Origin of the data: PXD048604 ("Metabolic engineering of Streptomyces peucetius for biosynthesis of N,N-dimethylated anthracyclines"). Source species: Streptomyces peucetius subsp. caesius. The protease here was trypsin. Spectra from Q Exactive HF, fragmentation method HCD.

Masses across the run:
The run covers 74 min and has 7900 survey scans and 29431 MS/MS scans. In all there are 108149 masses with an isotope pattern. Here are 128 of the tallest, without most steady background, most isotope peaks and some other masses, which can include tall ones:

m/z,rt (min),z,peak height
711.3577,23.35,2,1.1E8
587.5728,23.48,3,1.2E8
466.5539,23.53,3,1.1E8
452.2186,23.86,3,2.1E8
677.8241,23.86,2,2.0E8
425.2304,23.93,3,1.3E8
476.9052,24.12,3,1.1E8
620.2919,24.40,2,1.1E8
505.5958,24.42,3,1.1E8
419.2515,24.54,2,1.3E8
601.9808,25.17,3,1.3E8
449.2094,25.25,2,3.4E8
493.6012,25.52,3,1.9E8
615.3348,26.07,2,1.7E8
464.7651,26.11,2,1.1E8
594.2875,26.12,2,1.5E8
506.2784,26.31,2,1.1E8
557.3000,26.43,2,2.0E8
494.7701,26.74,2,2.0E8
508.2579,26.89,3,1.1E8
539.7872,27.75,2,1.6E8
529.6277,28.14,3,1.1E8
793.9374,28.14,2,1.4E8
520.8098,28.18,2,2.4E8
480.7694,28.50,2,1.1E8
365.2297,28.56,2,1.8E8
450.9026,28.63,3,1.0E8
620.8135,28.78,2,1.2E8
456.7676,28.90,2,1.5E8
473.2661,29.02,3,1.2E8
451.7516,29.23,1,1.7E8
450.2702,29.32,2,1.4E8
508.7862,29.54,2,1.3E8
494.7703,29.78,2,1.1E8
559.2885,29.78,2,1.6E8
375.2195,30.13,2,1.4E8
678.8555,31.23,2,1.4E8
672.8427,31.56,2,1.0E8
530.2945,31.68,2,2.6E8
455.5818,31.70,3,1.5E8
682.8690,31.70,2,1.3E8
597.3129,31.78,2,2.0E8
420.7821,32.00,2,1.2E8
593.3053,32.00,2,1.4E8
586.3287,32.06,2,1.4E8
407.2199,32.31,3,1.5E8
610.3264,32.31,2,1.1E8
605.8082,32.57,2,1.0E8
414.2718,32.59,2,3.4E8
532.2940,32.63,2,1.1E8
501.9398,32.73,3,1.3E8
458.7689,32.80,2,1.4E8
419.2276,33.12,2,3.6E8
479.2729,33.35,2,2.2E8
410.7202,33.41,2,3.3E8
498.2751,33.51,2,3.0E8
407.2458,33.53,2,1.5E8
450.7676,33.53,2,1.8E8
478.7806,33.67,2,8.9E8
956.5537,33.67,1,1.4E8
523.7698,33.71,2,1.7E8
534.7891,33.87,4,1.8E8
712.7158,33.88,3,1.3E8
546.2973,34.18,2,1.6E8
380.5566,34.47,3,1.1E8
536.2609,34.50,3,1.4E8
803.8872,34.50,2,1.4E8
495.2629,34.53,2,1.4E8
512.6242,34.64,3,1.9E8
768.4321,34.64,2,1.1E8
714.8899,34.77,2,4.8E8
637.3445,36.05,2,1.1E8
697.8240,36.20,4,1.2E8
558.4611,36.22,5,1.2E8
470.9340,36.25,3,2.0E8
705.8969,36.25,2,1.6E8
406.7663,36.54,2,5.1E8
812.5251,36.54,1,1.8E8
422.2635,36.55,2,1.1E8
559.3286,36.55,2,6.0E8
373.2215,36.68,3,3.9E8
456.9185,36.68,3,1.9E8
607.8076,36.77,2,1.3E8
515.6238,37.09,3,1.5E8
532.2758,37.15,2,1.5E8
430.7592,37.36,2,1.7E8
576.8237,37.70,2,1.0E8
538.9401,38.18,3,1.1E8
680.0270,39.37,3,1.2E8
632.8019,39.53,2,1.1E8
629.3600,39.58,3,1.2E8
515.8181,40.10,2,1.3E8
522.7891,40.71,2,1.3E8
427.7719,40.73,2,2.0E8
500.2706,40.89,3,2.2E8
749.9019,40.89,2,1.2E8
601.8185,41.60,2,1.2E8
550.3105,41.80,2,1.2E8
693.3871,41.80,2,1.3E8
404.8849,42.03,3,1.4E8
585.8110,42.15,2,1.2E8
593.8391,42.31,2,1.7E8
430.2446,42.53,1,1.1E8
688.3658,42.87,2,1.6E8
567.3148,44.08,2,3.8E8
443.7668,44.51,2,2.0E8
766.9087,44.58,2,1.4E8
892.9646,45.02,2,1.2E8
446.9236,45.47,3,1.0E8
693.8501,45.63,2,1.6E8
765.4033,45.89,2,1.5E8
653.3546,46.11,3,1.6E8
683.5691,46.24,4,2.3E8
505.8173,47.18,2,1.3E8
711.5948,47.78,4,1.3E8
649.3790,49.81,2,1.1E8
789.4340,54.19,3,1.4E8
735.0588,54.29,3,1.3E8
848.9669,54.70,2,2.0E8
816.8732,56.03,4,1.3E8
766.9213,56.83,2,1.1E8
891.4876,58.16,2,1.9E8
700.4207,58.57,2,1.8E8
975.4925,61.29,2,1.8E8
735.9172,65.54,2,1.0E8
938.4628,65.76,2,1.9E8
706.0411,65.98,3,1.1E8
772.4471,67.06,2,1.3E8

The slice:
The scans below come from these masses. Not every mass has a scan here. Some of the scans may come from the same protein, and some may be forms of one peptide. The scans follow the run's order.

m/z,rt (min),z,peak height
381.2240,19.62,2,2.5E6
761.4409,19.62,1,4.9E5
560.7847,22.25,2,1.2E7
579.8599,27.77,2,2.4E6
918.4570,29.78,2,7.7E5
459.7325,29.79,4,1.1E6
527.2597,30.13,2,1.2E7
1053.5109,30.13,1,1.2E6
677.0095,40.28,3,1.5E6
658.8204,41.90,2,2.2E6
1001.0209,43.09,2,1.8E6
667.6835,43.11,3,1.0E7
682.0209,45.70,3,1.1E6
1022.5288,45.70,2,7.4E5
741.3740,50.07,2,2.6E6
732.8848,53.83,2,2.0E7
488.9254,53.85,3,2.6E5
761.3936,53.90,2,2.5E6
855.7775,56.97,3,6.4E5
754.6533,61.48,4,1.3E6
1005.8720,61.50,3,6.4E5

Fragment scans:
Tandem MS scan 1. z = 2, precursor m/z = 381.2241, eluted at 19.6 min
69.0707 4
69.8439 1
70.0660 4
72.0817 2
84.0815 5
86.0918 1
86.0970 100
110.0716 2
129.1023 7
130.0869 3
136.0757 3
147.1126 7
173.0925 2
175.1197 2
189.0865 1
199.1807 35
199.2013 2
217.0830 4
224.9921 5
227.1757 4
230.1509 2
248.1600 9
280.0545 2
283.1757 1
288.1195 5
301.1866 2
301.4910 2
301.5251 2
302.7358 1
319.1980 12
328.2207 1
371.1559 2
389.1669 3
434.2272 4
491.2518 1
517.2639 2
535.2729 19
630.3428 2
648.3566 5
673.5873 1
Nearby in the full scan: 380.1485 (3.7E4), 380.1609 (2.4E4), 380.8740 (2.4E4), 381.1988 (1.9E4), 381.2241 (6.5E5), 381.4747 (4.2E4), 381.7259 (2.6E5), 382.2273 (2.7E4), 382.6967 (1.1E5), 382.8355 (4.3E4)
Peak identities: [(147.1126, "y1 +K"), (248.1600, "y2 +T"), (319.1980, "y3 +A"), (434.2272, "y4 +D"), (535.2729, "y5 +T"), (648.3566, "y6 +I"), (227.1757, "b2 +II"), (328.2207, "b3 +T"), (129.1023, "y1-H2O"), (130.0869, "y1-NH3"), (230.1509, "y2-H2O"), (301.1866, "y3-H2O"), (517.2639, "y5-H2O"), (630.3428, "y6-H2O"), (199.1807, "a2"), (173.0925, "internal AT"), (189.0865, "internal TD-CO"), (217.0830, "internal TD"), (288.1195, "internal TDA"), (389.1669, "internal TDAT"), (84.0815, "imm K-NH3"), (86.0970, "imm L/I")]
Peptide call: IITDATK [0.99]

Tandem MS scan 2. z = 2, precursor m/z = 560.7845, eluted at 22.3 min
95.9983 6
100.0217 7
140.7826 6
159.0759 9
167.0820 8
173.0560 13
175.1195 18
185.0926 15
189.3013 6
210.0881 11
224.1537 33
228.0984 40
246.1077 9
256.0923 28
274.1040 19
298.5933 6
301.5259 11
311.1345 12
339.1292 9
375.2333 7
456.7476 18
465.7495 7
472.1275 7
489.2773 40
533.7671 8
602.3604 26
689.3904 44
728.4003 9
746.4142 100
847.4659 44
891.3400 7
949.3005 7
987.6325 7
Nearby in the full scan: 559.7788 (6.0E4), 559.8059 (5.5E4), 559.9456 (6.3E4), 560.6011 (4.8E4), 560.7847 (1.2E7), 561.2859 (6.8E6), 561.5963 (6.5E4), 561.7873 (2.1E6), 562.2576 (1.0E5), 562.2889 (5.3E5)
Peak identities: [(175.1195, "y1 +R"), (375.2333, "y3 +TV"), (489.2773, "y4 +N"), (602.3604, "y5 +I"), (689.3904, "y6 +S"), (746.4142, "y7 +G"), (847.4659, "y8 +T"), (173.0560, "b2 +DG"), (274.1040, "b3 +T"), (728.4003, "y7-H2O"), (465.7495, "y9-H2O++"), (256.0923, "b3-H2O"), (246.1077, "a3"), (159.0759, "internal GT")]
Peptide call: DGTTGSINTVR [0.99]

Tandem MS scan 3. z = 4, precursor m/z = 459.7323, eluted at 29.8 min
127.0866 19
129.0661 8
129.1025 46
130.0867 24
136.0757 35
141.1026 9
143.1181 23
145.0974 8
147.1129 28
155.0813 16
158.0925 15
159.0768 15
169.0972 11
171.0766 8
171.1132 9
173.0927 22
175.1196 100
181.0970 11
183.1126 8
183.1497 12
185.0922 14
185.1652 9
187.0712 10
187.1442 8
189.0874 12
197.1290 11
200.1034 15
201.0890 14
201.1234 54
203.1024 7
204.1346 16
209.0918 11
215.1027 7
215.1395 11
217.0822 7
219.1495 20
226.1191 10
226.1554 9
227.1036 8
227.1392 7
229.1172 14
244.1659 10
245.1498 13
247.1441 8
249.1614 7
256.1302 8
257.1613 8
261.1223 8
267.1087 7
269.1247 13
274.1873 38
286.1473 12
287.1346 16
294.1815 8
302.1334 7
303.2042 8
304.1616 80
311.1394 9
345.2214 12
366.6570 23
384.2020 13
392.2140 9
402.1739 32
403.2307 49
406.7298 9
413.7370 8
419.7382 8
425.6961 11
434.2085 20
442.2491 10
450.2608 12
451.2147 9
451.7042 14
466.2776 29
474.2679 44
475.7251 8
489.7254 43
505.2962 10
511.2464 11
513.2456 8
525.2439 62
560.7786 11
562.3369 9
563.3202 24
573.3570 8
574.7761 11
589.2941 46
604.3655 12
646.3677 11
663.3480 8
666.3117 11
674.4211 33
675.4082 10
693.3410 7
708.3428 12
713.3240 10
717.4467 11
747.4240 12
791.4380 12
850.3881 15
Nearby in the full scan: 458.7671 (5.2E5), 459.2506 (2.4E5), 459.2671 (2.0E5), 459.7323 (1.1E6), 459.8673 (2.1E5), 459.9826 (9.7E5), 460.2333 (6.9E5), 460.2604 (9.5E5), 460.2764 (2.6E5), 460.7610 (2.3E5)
Peak identities: [(175.1196, "y1 +R"), (304.1616, "y2 +E"), (403.2307, "y3 +V"), (474.2679, "y4 +A"), (589.2941, "y5 +D"), (247.1441, "b2 +FV"), (384.2020, "b3 +H"), (513.2456, "b4 +E"), (713.3240, "b6 +AE"), (850.3881, "b7 +H"), (425.6961, "b7++"), (489.7254, "b8++ +Q"), (525.2439, "b9++ +A"), (574.7761, "b10++ +V"), (158.0925, "y1-NH3"), (286.1473, "y2-H2O"), (287.1346, "y2-NH3"), (708.3428, "b13-H2O++"), (219.1495, "a2")]
Peptide call: FVHEAEHQAVVDAVER [0.99]

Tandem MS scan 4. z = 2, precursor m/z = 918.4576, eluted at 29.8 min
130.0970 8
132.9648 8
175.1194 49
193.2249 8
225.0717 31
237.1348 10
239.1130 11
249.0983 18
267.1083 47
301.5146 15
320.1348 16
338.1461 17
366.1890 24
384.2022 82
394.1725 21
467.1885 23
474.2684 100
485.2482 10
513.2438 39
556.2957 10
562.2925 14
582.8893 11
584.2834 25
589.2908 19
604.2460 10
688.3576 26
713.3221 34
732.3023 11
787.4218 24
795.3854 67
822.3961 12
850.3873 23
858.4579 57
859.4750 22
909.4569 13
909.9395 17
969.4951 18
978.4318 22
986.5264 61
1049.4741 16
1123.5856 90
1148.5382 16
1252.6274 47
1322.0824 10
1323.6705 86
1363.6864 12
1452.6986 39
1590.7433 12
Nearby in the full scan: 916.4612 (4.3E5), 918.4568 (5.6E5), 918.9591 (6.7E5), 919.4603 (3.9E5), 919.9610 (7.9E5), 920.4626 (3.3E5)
Same neutral mass as scan 3, at another charge and at about the same time. Shared peaks include scan 3's b3, b4, b6, b7, y1, y4 and y5.
Peak identities: [(175.1194, "y1 +R"), (474.2684, "y4 +AVE"), (589.2908, "y5 +D"), (688.3576, "y6 +V"), (787.4218, "y7 +V"), (858.4579, "y8 +A"), (986.5264, "y9 +Q"), (1123.5856, "y10 +H"), (562.2925, "y10++"), (1252.6274, "y11 +E"), (1323.6705, "y12 +A"), (1452.6986, "y13 +E"), (795.3854, "y14++ +H"), (384.2022, "b3 +FVH"), (513.2438, "b4 +E"), (584.2834, "b5 +A"), (713.3221, "b6 +E"), (850.3873, "b7 +H"), (978.4318, "b8 +Q"), (1049.4741, "b9 +A"), (1148.5382, "b10 +V"), (969.4951, "y9-NH3"), (485.2482, "y9-NH3++"), (366.1890, "b3-H2O"), (822.3961, "b15-H2O++"), (909.4569, "precursor-H2O++"), (909.9395, "precursor-NH3++"), (237.1348, "internal VH"), (239.1130, "internal HE-CO"), (249.0983, "internal HE-H2O"), (267.1083, "internal HE"), (320.1348, "internal HEA-H2O"), (338.1461, "internal HEA"), (467.1885, "internal HEAE")]
Peptide call: FVHEAEHQAVVDAVER [0.99]

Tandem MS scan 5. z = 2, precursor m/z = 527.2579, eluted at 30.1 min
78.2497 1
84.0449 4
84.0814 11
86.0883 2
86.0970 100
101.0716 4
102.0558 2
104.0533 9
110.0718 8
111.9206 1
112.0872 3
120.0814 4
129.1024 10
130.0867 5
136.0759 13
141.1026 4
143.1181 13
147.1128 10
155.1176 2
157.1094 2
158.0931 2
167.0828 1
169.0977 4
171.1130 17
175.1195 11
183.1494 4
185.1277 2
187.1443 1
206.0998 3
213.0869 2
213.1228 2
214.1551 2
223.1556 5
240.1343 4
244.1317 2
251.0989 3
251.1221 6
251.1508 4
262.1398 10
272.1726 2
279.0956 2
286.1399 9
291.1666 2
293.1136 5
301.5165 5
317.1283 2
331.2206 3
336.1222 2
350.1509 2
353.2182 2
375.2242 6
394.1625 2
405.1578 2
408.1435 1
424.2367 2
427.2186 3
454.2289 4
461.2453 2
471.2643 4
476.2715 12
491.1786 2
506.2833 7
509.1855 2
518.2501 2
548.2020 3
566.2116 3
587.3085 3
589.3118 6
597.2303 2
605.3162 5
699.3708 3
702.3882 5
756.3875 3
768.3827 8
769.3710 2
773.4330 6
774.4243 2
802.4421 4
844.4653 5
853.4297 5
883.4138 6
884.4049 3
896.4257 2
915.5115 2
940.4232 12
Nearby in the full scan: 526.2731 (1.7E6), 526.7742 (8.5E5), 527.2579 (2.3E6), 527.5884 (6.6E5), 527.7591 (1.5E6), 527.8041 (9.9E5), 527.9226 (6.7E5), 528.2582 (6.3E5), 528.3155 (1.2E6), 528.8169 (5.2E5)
Peak identities: [(147.1128, "y1 +K"), (262.1398, "y2 +D"), (375.2242, "y3 +L"), (476.2715, "y4 +T"), (605.3162, "y5 +E"), (768.3827, "y6 +Y"), (940.4232, "y8 +GD"), (171.1130, "b2 +LG"), (286.1399, "b3 +D"), (129.1024, "y1-H2O"), (130.0867, "y1-NH3"), (244.1317, "y2-H2O"), (587.3085, "y5-H2O"), (143.1181, "a2"), (518.2501, "precursor-H2O++"), (279.0956, "internal DY"), (293.1136, "internal YE"), (336.1222, "internal GDY"), (394.1625, "internal YET"), (408.1435, "internal DYE"), (509.1855, "internal DYET"), (84.0449, "imm E-H2O"), (84.0814, "imm K-NH3"), (86.0970, "imm L/I"), (102.0558, "imm E"), (136.0759, "imm Y")]
Peptide call: LGDYETLDK [0.99]

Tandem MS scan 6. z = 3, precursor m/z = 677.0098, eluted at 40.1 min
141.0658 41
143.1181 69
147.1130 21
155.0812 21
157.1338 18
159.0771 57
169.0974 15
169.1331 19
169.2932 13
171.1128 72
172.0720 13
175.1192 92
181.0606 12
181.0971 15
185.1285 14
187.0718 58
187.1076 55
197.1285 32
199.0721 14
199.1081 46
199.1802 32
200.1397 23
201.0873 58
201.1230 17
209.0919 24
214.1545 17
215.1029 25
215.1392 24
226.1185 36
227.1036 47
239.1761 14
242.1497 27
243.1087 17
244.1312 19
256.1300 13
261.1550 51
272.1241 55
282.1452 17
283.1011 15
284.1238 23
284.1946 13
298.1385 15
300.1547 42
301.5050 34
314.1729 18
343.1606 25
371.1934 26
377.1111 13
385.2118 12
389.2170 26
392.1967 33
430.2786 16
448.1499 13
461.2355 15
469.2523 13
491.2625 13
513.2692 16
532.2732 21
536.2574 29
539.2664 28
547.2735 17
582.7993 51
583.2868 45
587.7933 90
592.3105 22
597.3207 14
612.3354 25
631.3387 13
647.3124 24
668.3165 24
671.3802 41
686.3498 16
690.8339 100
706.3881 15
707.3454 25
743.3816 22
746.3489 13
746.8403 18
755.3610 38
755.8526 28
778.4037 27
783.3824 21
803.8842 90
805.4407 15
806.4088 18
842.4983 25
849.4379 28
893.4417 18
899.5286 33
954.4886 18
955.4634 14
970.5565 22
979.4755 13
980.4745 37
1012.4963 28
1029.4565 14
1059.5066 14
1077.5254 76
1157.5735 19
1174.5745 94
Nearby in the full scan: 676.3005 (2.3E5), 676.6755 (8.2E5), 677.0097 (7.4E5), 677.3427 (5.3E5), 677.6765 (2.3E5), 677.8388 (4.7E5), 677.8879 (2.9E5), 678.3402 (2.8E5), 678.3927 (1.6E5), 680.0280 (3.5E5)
Peak identities: none made
Peptide call: no reliable match

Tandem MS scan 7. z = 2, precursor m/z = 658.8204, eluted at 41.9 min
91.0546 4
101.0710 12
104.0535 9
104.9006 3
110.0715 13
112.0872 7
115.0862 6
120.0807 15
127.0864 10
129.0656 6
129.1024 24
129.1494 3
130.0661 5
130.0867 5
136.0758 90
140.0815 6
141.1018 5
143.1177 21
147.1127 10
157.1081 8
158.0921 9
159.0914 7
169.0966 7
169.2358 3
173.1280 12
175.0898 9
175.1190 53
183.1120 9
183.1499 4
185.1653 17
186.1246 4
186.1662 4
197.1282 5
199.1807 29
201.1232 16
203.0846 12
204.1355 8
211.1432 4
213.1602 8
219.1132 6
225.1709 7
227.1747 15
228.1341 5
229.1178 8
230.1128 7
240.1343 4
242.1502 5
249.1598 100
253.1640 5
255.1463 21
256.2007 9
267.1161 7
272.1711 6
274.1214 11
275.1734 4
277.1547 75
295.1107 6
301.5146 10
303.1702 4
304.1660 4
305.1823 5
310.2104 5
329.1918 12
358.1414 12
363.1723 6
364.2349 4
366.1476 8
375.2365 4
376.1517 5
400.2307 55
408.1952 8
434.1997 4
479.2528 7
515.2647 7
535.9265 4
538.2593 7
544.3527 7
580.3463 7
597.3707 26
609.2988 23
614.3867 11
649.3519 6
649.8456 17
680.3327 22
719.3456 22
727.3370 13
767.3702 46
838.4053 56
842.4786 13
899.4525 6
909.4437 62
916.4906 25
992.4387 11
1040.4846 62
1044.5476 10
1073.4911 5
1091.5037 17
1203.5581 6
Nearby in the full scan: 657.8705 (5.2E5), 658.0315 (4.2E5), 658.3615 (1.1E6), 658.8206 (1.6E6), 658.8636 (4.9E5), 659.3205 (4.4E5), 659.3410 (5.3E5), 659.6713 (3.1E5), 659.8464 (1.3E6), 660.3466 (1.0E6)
Peak identities: [(175.1190, "y1 +R"), (538.2593, "y4 +SFE"), (609.2988, "y5 +A"), (680.3327, "y6 +A"), (767.3702, "y7 +S"), (838.4053, "y8 +A"), (909.4437, "y9 +A"), (1040.4846, "y10 +M"), (277.1547, "b2 +LY"), (408.1952, "b3 +M"), (157.1081, "y1-H2O"), (158.0921, "y1-NH3"), (434.1997, "y3-NH3"), (249.1598, "a2"), (175.0898, "internal MA-CO"), (203.0846, "internal MA"), (230.1128, "internal AAS"), (267.1161, "internal YM-CO"), (274.1214, "internal MAA"), (295.1107, "internal YM"), (366.1476, "internal YMA"), (104.0535, "imm M"), (112.0872, "imm R-NH3"), (120.0807, "imm F"), (136.0758, "imm Y")]
Peptide call: LYMAASAASFER [0.99]

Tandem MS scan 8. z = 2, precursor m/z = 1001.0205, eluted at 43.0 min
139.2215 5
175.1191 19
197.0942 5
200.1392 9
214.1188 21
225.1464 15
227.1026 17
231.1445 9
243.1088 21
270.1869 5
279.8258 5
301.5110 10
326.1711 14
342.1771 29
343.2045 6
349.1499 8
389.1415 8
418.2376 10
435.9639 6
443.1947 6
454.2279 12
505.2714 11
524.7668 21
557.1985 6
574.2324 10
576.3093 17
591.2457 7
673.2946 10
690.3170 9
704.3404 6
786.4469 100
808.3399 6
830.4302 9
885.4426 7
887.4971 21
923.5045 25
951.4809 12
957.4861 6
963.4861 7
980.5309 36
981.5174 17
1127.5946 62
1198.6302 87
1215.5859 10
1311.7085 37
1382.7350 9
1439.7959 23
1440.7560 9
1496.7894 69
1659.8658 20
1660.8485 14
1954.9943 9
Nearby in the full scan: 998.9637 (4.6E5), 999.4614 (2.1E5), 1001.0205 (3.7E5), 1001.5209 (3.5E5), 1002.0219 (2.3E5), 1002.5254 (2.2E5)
Peak identities: [(175.1191, "y1 +R"), (418.2376, "y4 +SGV"), (505.2714, "y5 +S"), (576.3093, "y6 +A"), (786.4469, "y8 +PL"), (923.5045, "y9 +H"), (980.5309, "y10 +G"), (1127.5946, "y11 +F"), (1198.6302, "y12 +A"), (1311.7085, "y13 +I"), (1382.7350, "y14 +A"), (1439.7959, "y15 +G"), (1659.8658, "y17 +YG"), (830.4302, "y17++"), (951.4809, "y19++ +NQ"), (214.1188, "b2 +VN"), (342.1771, "b3 +Q"), (690.3170, "b7"), (1215.5859, "b12"), (963.4861, "y10-NH3"), (885.4426, "y18-H2O++"), (197.0942, "b2-NH3"), (673.2946, "b7-NH3"), (243.1088, "internal NQ"), (349.1499, "internal QYG")]
Peptide call: VNQYGGAIAFGHPLASSGVR [0.99]

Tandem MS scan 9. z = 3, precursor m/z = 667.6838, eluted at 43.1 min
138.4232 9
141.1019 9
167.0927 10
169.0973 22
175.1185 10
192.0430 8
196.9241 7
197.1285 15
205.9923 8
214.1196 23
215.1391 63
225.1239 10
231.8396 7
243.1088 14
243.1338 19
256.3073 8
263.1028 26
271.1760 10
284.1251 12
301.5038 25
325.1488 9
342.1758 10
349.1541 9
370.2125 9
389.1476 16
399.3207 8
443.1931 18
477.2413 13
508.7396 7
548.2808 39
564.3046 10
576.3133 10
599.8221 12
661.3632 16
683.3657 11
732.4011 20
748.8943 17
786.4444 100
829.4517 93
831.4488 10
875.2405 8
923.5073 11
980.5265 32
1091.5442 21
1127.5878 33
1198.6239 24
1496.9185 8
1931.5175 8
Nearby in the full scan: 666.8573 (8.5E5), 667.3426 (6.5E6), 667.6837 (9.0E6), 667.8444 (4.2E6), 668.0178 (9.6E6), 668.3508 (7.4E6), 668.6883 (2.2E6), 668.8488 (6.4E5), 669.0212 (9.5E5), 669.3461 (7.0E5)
Same neutral mass as scan 8, at another charge and at about the same time. The peaks in common include scan 8's b3, y1, y6, y8, y9, y10, y11 and y12.
Peak identities: [(175.1185, "y1 +R"), (576.3133, "y6"), (786.4444, "y8 +PL"), (923.5073, "y9 +H"), (980.5265, "y10 +G"), (1127.5878, "y11 +F"), (564.3046, "y11++"), (1198.6239, "y12 +A"), (599.8221, "y12++"), (214.1196, "b2 +VN"), (342.1758, "b3 +Q"), (748.8943, "b15++"), (683.3657, "y14-NH3++"), (325.1488, "b3-NH3")]
Peptide call: VNQYGGAIAFGHPLASSGVR [0.99]

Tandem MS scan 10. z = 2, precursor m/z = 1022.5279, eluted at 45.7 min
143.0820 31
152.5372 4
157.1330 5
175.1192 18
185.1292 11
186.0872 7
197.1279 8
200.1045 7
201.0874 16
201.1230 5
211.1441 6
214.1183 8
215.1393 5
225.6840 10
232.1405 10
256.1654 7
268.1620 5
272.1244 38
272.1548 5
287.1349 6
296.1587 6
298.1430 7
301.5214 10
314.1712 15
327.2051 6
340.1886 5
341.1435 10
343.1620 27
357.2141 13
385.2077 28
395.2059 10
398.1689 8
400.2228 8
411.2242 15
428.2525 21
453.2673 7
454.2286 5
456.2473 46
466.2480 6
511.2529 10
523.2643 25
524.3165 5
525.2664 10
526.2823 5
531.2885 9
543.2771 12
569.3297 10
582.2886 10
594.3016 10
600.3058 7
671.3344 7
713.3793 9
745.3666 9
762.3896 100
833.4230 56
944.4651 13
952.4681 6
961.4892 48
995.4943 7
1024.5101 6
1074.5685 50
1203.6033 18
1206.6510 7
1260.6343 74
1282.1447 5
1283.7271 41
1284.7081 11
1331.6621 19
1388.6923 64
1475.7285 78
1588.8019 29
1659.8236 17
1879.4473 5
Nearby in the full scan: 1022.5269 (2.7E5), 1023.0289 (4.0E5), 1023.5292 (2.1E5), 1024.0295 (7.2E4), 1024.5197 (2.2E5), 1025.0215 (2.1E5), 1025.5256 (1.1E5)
Peak identities: [(175.1192, "y1 +R"), (232.1405, "y2 +G"), (395.2059, "y3 +Y"), (466.2480, "y4 +A"), (523.2643, "y5 +G"), (594.3016, "y6 +A"), (762.3896, "y8 +PA"), (833.4230, "y9 +A"), (961.4892, "y10 +Q"), (1074.5685, "y11 +I"), (1203.6033, "y12 +E"), (1260.6343, "y13 +G"), (1331.6621, "y14 +A"), (1388.6923, "y15 +G"), (1475.7285, "y16 +S"), (1588.8019, "y17 +L"), (1659.8236, "y18 +A"), (143.0820, "b2 +AA"), (272.1244, "b3 +E"), (385.2077, "b4 +I"), (456.2473, "b5 +A"), (569.3297, "b6 +L"), (713.3793, "b8 +SG"), (745.3666, "y8-NH3"), (944.4651, "y10-NH3"), (952.4681, "b11-H2O"), (357.2141, "a4"), (428.2525, "a5"), (157.1330, "internal IA-CO"), (185.1292, "internal IA"), (186.0872, "internal GAG"), (200.1045, "internal QA"), (201.0874, "internal AE"), (201.1230, "internal LS"), (296.1587, "internal AEI-H2O"), (314.1712, "internal AEI")]
Peptide call: AAEIALSGAGEIQAPAAGAYGR [0.99]

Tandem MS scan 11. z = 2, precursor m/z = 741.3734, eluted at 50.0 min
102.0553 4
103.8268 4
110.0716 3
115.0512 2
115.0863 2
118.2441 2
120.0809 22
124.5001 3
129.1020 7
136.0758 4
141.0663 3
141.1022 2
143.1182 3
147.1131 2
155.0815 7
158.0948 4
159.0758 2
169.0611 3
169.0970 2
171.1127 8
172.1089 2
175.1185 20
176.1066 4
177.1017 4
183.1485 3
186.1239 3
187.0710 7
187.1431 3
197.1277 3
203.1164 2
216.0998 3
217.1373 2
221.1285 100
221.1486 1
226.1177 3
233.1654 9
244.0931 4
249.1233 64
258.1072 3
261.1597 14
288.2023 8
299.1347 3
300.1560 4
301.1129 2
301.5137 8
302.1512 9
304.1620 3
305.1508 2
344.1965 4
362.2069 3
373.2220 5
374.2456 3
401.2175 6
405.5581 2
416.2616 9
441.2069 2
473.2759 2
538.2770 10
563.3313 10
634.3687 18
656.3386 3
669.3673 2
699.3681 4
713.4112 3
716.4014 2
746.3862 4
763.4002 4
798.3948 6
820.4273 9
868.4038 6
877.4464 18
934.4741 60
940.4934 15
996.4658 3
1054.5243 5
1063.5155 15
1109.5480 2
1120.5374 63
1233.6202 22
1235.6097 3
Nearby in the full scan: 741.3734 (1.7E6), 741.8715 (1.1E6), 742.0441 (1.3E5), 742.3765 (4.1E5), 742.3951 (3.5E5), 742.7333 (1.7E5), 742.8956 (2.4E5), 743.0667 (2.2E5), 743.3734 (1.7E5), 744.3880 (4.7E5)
Peak identities: [(175.1185, "y1 +R"), (288.2023, "y2 +I"), (416.2616, "y3 +Q"), (563.3313, "y4 +F"), (634.3687, "y5 +A"), (820.4273, "y7 +GE"), (877.4464, "y8 +G"), (934.4741, "y9 +G"), (1063.5155, "y10 +E"), (1120.5374, "y11 +G"), (1233.6202, "y12 +L"), (249.1233, "b2 +TF"), (362.2069, "b3 +L"), (158.0948, "y1-NH3"), (746.3862, "y6-NH3"), (344.1965, "b3-H2O"), (401.2175, "b4-H2O"), (221.1285, "a2"), (115.0512, "internal GG"), (143.1182, "internal LG-CO"), (159.0758, "internal GE-CO"), (169.0611, "internal GE-H2O"), (171.1127, "internal LG"), (187.0710, "internal GE"), (233.1654, "internal FL-CO"), (244.0931, "internal GEG"), (258.1072, "internal GEA"), (261.1597, "internal FL"), (300.1560, "internal LGE"), (301.1129, "internal GEGG"), (102.0553, "imm E"), (120.0809, "imm F")]
Peptide call: TFLGEGGGEAFQIR [0.99]
Protein: AIM24 family protein (OGH68_25230, A0ABY6IL95)

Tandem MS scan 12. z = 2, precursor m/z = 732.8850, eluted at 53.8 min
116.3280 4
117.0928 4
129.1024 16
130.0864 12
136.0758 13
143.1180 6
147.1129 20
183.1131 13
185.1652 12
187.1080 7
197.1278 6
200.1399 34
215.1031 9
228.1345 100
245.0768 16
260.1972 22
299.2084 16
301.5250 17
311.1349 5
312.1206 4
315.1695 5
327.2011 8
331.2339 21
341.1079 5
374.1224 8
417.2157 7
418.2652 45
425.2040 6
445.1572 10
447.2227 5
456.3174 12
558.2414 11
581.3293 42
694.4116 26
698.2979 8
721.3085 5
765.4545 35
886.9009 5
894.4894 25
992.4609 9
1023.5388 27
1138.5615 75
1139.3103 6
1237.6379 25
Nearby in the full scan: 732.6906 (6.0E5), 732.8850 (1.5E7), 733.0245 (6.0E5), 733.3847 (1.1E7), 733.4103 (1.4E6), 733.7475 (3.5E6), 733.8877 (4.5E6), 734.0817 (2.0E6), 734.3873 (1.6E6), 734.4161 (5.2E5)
Peak identities: [(147.1129, "y1 +K"), (260.1972, "y2 +L"), (331.2339, "y3 +A"), (418.2652, "y4 +S"), (581.3293, "y5 +Y"), (694.4116, "y6 +L"), (765.4545, "y7 +A"), (894.4894, "y8 +E"), (1023.5388, "y9 +E"), (1138.5615, "y10 +D"), (1237.6379, "y11 +V"), (228.1345, "b3 +GGI"), (327.2011, "b4 +V"), (129.1024, "y1-H2O"), (130.0864, "y1-NH3"), (200.1399, "a3"), (299.2084, "a4"), (187.1080, "internal VD-CO"), (215.1031, "internal VD"), (245.0768, "internal DE"), (374.1224, "internal DEE"), (445.1572, "internal DEEA"), (136.0758, "imm Y")]
Peptide call: GGIVDEEALYSALK [0.99]

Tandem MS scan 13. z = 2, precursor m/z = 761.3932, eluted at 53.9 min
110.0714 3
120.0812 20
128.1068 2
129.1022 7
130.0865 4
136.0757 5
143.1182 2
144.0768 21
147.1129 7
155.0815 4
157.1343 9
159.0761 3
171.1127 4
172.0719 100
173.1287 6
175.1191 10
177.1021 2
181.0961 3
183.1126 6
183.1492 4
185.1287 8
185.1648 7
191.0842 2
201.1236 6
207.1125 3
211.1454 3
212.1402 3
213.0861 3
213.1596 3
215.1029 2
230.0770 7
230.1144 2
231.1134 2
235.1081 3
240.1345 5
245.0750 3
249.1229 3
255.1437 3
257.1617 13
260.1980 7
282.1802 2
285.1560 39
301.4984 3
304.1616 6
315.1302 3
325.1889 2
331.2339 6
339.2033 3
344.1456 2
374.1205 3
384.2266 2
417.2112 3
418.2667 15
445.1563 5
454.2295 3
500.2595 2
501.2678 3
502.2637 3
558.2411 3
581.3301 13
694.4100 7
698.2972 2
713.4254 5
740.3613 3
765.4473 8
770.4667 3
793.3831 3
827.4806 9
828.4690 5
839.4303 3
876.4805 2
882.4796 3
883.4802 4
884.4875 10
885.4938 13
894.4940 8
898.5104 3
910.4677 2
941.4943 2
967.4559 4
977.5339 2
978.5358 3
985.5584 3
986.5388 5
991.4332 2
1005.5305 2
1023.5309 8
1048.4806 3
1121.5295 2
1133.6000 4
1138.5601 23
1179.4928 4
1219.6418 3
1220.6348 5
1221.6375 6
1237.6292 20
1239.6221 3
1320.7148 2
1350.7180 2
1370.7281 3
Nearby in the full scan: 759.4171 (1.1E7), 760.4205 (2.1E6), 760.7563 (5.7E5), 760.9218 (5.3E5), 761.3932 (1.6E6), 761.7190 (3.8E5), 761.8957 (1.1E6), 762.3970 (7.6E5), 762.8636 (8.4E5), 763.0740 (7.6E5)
Compared with scan 12, the neutral mass is about 57.02 Da heavier. The peaks in common include scan 12's y4, y5, y6, y7, y8, y9, y10 and y11. Moved by the same mass: scan 12's b3 to 285.1560, b4 to 384.2266.
Peak identities: [(147.1129, "y1 +K"), (260.1980, "y2 +L"), (331.2339, "y3 +A"), (418.2667, "y4 +S"), (581.3301, "y5 +Y"), (694.4100, "y6 +L"), (765.4473, "y7 +A"), (894.4940, "y8 +E"), (1023.5309, "y9 +E"), (1138.5601, "y10 +D"), (1237.6292, "y11 +V"), (1350.7180, "y12 +I"), (172.0719, "b2 +[+57.0215]-GG"), (285.1560, "b3 +I"), (384.2266, "b4 +V"), (129.1022, "y1-H2O"), (130.0865, "y1-NH3"), (876.4805, "y8-H2O"), (1005.5305, "y9-H2O"), (1121.5295, "y10-NH3"), (144.0768, "a2"), (257.1617, "a3"), (143.1182, "internal GI-CO"), (157.1343, "internal AL-CO"), (159.0761, "internal SA"), (171.1127, "internal GI"), (185.1287, "internal AL"), (185.1648, "internal IV-CO"), (213.1596, "internal IV"), (215.1029, "internal VD"), (245.0750, "internal DE"), (344.1456, "internal VDE"), (374.1205, "internal DEE"), (445.1563, "internal DEEA"), (136.0757, "imm Y")]
Peptide call: [+57.0215]-GGIVDEEALYSALK [0.75]

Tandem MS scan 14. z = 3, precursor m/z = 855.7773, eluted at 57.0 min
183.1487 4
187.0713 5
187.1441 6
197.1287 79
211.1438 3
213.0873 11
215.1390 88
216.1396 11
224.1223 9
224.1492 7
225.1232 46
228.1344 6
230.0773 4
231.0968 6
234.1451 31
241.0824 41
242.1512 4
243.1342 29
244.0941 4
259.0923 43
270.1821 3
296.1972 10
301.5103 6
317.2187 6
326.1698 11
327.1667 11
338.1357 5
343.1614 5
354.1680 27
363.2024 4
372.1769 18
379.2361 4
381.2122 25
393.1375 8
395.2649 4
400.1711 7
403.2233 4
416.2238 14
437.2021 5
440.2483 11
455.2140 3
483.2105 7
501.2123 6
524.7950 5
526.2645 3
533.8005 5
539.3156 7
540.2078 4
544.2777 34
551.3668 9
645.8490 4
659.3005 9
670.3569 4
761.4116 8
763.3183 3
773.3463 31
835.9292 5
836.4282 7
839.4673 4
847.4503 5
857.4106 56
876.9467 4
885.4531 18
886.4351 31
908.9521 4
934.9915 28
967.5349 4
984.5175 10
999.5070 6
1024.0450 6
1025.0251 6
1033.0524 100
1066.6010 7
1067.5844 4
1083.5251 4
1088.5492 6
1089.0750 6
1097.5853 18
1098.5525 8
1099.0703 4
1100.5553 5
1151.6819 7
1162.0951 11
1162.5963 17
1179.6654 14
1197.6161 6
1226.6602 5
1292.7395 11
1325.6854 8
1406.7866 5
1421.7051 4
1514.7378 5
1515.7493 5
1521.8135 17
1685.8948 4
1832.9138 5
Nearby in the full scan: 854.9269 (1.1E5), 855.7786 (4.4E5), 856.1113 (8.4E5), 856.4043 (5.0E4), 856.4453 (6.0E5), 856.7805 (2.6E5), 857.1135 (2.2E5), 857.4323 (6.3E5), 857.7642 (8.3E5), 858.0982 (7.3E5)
Peak identities: [(234.1451, "y2 +SK"), (381.2122, "y3 +F"), (544.2777, "y4 +Y"), (659.3005, "y5 +D"), (773.3463, "y6 +N"), (886.4351, "y7 +I"), (999.5070, "y8 +I"), (1100.5553, "y9 +T"), (1514.7378, "y13"), (835.9292, "y14++ +R"), (885.4531, "y15++ +V"), (934.9915, "y16++ +V"), (984.5175, "y17++ +V"), (1033.0524, "y18++ +P"), (1097.5853, "y19++ +E"), (1162.0951, "y20++ +E"), (243.1342, "b2 +EL"), (372.1769, "b3 +E"), (501.2123, "b4 +E"), (363.2024, "y3-H2O"), (526.2645, "y4-H2O"), (1083.5251, "y9-NH3"), (876.9467, "y15-NH3++"), (1024.0450, "y18-H2O++"), (1088.5492, "y19-H2O++"), (1089.0750, "y19-NH3++"), (225.1232, "b2-H2O"), (354.1680, "b3-H2O"), (483.2105, "b4-H2O"), (215.1390, "a2"), (197.1287, "internal PV"), (213.0873, "internal ET-H2O"), (228.1344, "internal IN"), (230.0773, "internal ND"), (231.0968, "internal ET"), (241.0824, "internal EE-H2O"), (259.0923, "internal EE"), (296.1972, "internal PVV"), (326.1698, "internal EPV"), (343.1614, "internal IND"), (393.1375, "internal NDY"), (395.2649, "internal PVVV"), (455.2140, "internal EEPV"), (540.2078, "internal NDYF"), (551.3668, "internal PVVVR"), (836.4282, "y14++ isotope"), (1162.5963, "y20++ isotope"), (1515.7493, "y13 isotope")]
Peptide call: ELEEPVVVRPTSETIINDYFSK [0.99]

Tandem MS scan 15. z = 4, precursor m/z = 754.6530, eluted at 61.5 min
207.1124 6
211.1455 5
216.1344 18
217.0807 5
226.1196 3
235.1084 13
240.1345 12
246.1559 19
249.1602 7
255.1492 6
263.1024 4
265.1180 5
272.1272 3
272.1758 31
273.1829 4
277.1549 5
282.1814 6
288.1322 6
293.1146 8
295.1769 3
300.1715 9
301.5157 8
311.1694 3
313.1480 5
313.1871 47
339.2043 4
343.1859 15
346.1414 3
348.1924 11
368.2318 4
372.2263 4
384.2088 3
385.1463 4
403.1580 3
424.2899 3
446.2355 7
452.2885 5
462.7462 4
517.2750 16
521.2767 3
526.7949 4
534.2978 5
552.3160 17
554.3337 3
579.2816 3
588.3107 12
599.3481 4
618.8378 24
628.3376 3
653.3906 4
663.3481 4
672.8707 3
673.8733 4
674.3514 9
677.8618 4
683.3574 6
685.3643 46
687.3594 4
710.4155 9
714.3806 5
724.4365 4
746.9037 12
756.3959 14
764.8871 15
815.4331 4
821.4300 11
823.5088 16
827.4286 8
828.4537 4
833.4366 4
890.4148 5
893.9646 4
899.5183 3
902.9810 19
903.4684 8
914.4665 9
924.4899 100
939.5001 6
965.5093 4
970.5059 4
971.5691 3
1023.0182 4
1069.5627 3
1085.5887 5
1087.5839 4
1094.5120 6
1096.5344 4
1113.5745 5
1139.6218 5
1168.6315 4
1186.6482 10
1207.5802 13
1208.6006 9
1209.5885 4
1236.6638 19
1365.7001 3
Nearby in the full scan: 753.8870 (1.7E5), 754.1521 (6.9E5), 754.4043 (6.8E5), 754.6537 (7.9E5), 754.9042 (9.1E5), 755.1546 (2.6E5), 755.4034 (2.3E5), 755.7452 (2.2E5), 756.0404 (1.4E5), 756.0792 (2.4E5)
Peak identities: [(246.1559, "y2 +AR"), (446.2355, "y4 +AE"), (517.2750, "y5 +A"), (588.3107, "y6 +A"), (685.3643, "y7 +P"), (343.1859, "y7++"), (756.3959, "y8 +A"), (827.4286, "y9 +A"), (924.4899, "y10 +P"), (462.7462, "y10++"), (526.7949, "y11++ +K"), (1139.6218, "y12 +S"), (1236.6638, "y13 +P"), (618.8378, "y13++"), (1365.7001, "y14 +E"), (683.3574, "y14++"), (764.8871, "y15++ +Y"), (821.4300, "y16++ +L"), (914.4665, "y17++ +W"), (372.2263, "b4"), (653.3906, "b7 +PLA"), (710.4155, "b8 +G"), (823.5088, "b9 +L"), (1085.5887, "b11 +FD"), (1186.6482, "b12 +T"), (674.3514, "y14-H2O++"), (226.1196, "b3-H2O"), (534.2978, "b11-H2O++"), (1168.6315, "b12-H2O"), (677.8618, "b13-H2O++"), (216.1344, "a3"), (211.1455, "internal PL"), (217.0807, "internal DT"), (235.1084, "internal FD-CO"), (240.1345, "internal PAA"), (249.1602, "internal LY-CO"), (263.1024, "internal FD"), (265.1180, "internal YE-CO"), (272.1758, "internal WL-CO"), (277.1549, "internal LY"), (282.1814, "internal PLA"), (288.1322, "internal TW"), (293.1146, "internal YE"), (295.1769, "internal PSK-H2O"), (300.1715, "internal WL"), (311.1694, "internal AAPA"), (313.1871, "internal PSK"), (339.2043, "internal PLAG"), (403.1580, "internal DTW"), (452.2885, "internal PLAGL"), (552.3160, "internal PSKPAA")]
Peptide call: VSGKPLAGLFDTWLYEPSKPAAPAAAEAR picked at isotope +2 [0.99]

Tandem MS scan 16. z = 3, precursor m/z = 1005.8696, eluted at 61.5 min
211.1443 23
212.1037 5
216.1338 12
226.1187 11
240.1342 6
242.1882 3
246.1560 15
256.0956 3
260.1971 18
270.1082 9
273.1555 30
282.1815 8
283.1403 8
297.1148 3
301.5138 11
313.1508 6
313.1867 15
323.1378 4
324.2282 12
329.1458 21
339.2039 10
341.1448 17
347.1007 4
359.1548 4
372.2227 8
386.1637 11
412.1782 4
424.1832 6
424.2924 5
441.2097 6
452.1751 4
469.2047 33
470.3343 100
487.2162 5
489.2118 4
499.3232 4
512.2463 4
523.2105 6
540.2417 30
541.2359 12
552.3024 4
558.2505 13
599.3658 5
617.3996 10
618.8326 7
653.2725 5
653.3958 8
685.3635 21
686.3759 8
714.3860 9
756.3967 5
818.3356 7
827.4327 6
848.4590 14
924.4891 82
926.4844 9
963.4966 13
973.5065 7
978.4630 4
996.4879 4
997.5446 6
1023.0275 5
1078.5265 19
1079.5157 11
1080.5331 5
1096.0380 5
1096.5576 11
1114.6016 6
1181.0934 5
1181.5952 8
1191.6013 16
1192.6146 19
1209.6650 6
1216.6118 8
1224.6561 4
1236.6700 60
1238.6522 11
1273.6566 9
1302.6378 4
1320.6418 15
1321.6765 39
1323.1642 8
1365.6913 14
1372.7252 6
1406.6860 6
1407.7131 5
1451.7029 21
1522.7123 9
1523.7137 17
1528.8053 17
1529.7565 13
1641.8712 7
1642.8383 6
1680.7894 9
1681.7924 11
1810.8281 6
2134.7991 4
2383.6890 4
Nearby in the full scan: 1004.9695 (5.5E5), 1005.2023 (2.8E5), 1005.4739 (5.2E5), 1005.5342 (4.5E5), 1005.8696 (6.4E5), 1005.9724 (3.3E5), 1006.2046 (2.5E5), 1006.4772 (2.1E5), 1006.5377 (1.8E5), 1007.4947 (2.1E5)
Peak identities: [(246.1560, "y2 +AR"), (685.3635, "y7"), (756.3967, "y8 +A"), (827.4327, "y9 +A"), (924.4891, "y10 +P"), (1236.6700, "y13 +PSK"), (618.8326, "y13++"), (1365.6913, "y14 +E"), (1641.8712, "y16 +LY"), (1096.0380, "y20++"), (1181.0934, "y22++ +GL"), (1216.6118, "y23++ +A"), (1321.6765, "y25++ +PL"), (372.2227, "b4"), (653.3958, "b7 +PLA"), (1372.7252, "b13"), (226.1187, "b3-H2O"), (216.1338, "a3"), (240.1342, "internal PAA"), (273.1555, "internal SGK"), (282.1815, "internal PLA"), (313.1867, "internal PSK"), (339.2039, "internal PLAG"), (1181.5952, "y22++ isotope")]
Peptide call: VSGKPLAGLFDTWLYEPSKPAAPAAAEAR picked at isotope +2 [0.90]

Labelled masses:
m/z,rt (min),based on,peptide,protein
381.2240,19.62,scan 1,IITDATK,-
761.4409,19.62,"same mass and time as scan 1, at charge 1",IITDATK,-
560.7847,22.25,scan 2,DGTTGSINTVR,-
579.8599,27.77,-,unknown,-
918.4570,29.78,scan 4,FVHEAEHQAVVDAVER,-
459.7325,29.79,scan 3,FVHEAEHQAVVDAVER,-
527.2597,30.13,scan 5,LGDYETLDK,-
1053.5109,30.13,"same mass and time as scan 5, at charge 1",LGDYETLDK,-
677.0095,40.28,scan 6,unknown,-
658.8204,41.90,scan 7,LYMAASAASFER,-
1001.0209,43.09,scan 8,VNQYGGAIAFGHPLASSGVR,-
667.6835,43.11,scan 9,VNQYGGAIAFGHPLASSGVR,-
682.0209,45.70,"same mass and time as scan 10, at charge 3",AAEIALSGAGEIQAPAAGAYGR,-
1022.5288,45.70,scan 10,AAEIALSGAGEIQAPAAGAYGR,-
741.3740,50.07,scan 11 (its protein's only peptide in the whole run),TFLGEGGGEAFQIR,AIM24 family protein (A0ABY6IL95) (rests on one peptide)
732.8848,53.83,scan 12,GGIVDEEALYSALK,-
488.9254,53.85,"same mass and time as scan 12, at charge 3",GGIVDEEALYSALK,-
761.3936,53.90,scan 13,[+57.0215]-GGIVDEEALYSALK (uncertain),-
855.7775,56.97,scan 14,ELEEPVVVRPTSETIINDYFSK,-
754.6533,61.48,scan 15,VSGKPLAGLFDTWLYEPSKPAAPAAAEAR picked at isotope +2,-
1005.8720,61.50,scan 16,VSGKPLAGLFDTWLYEPSKPAAPAAAEAR picked at isotope +2,-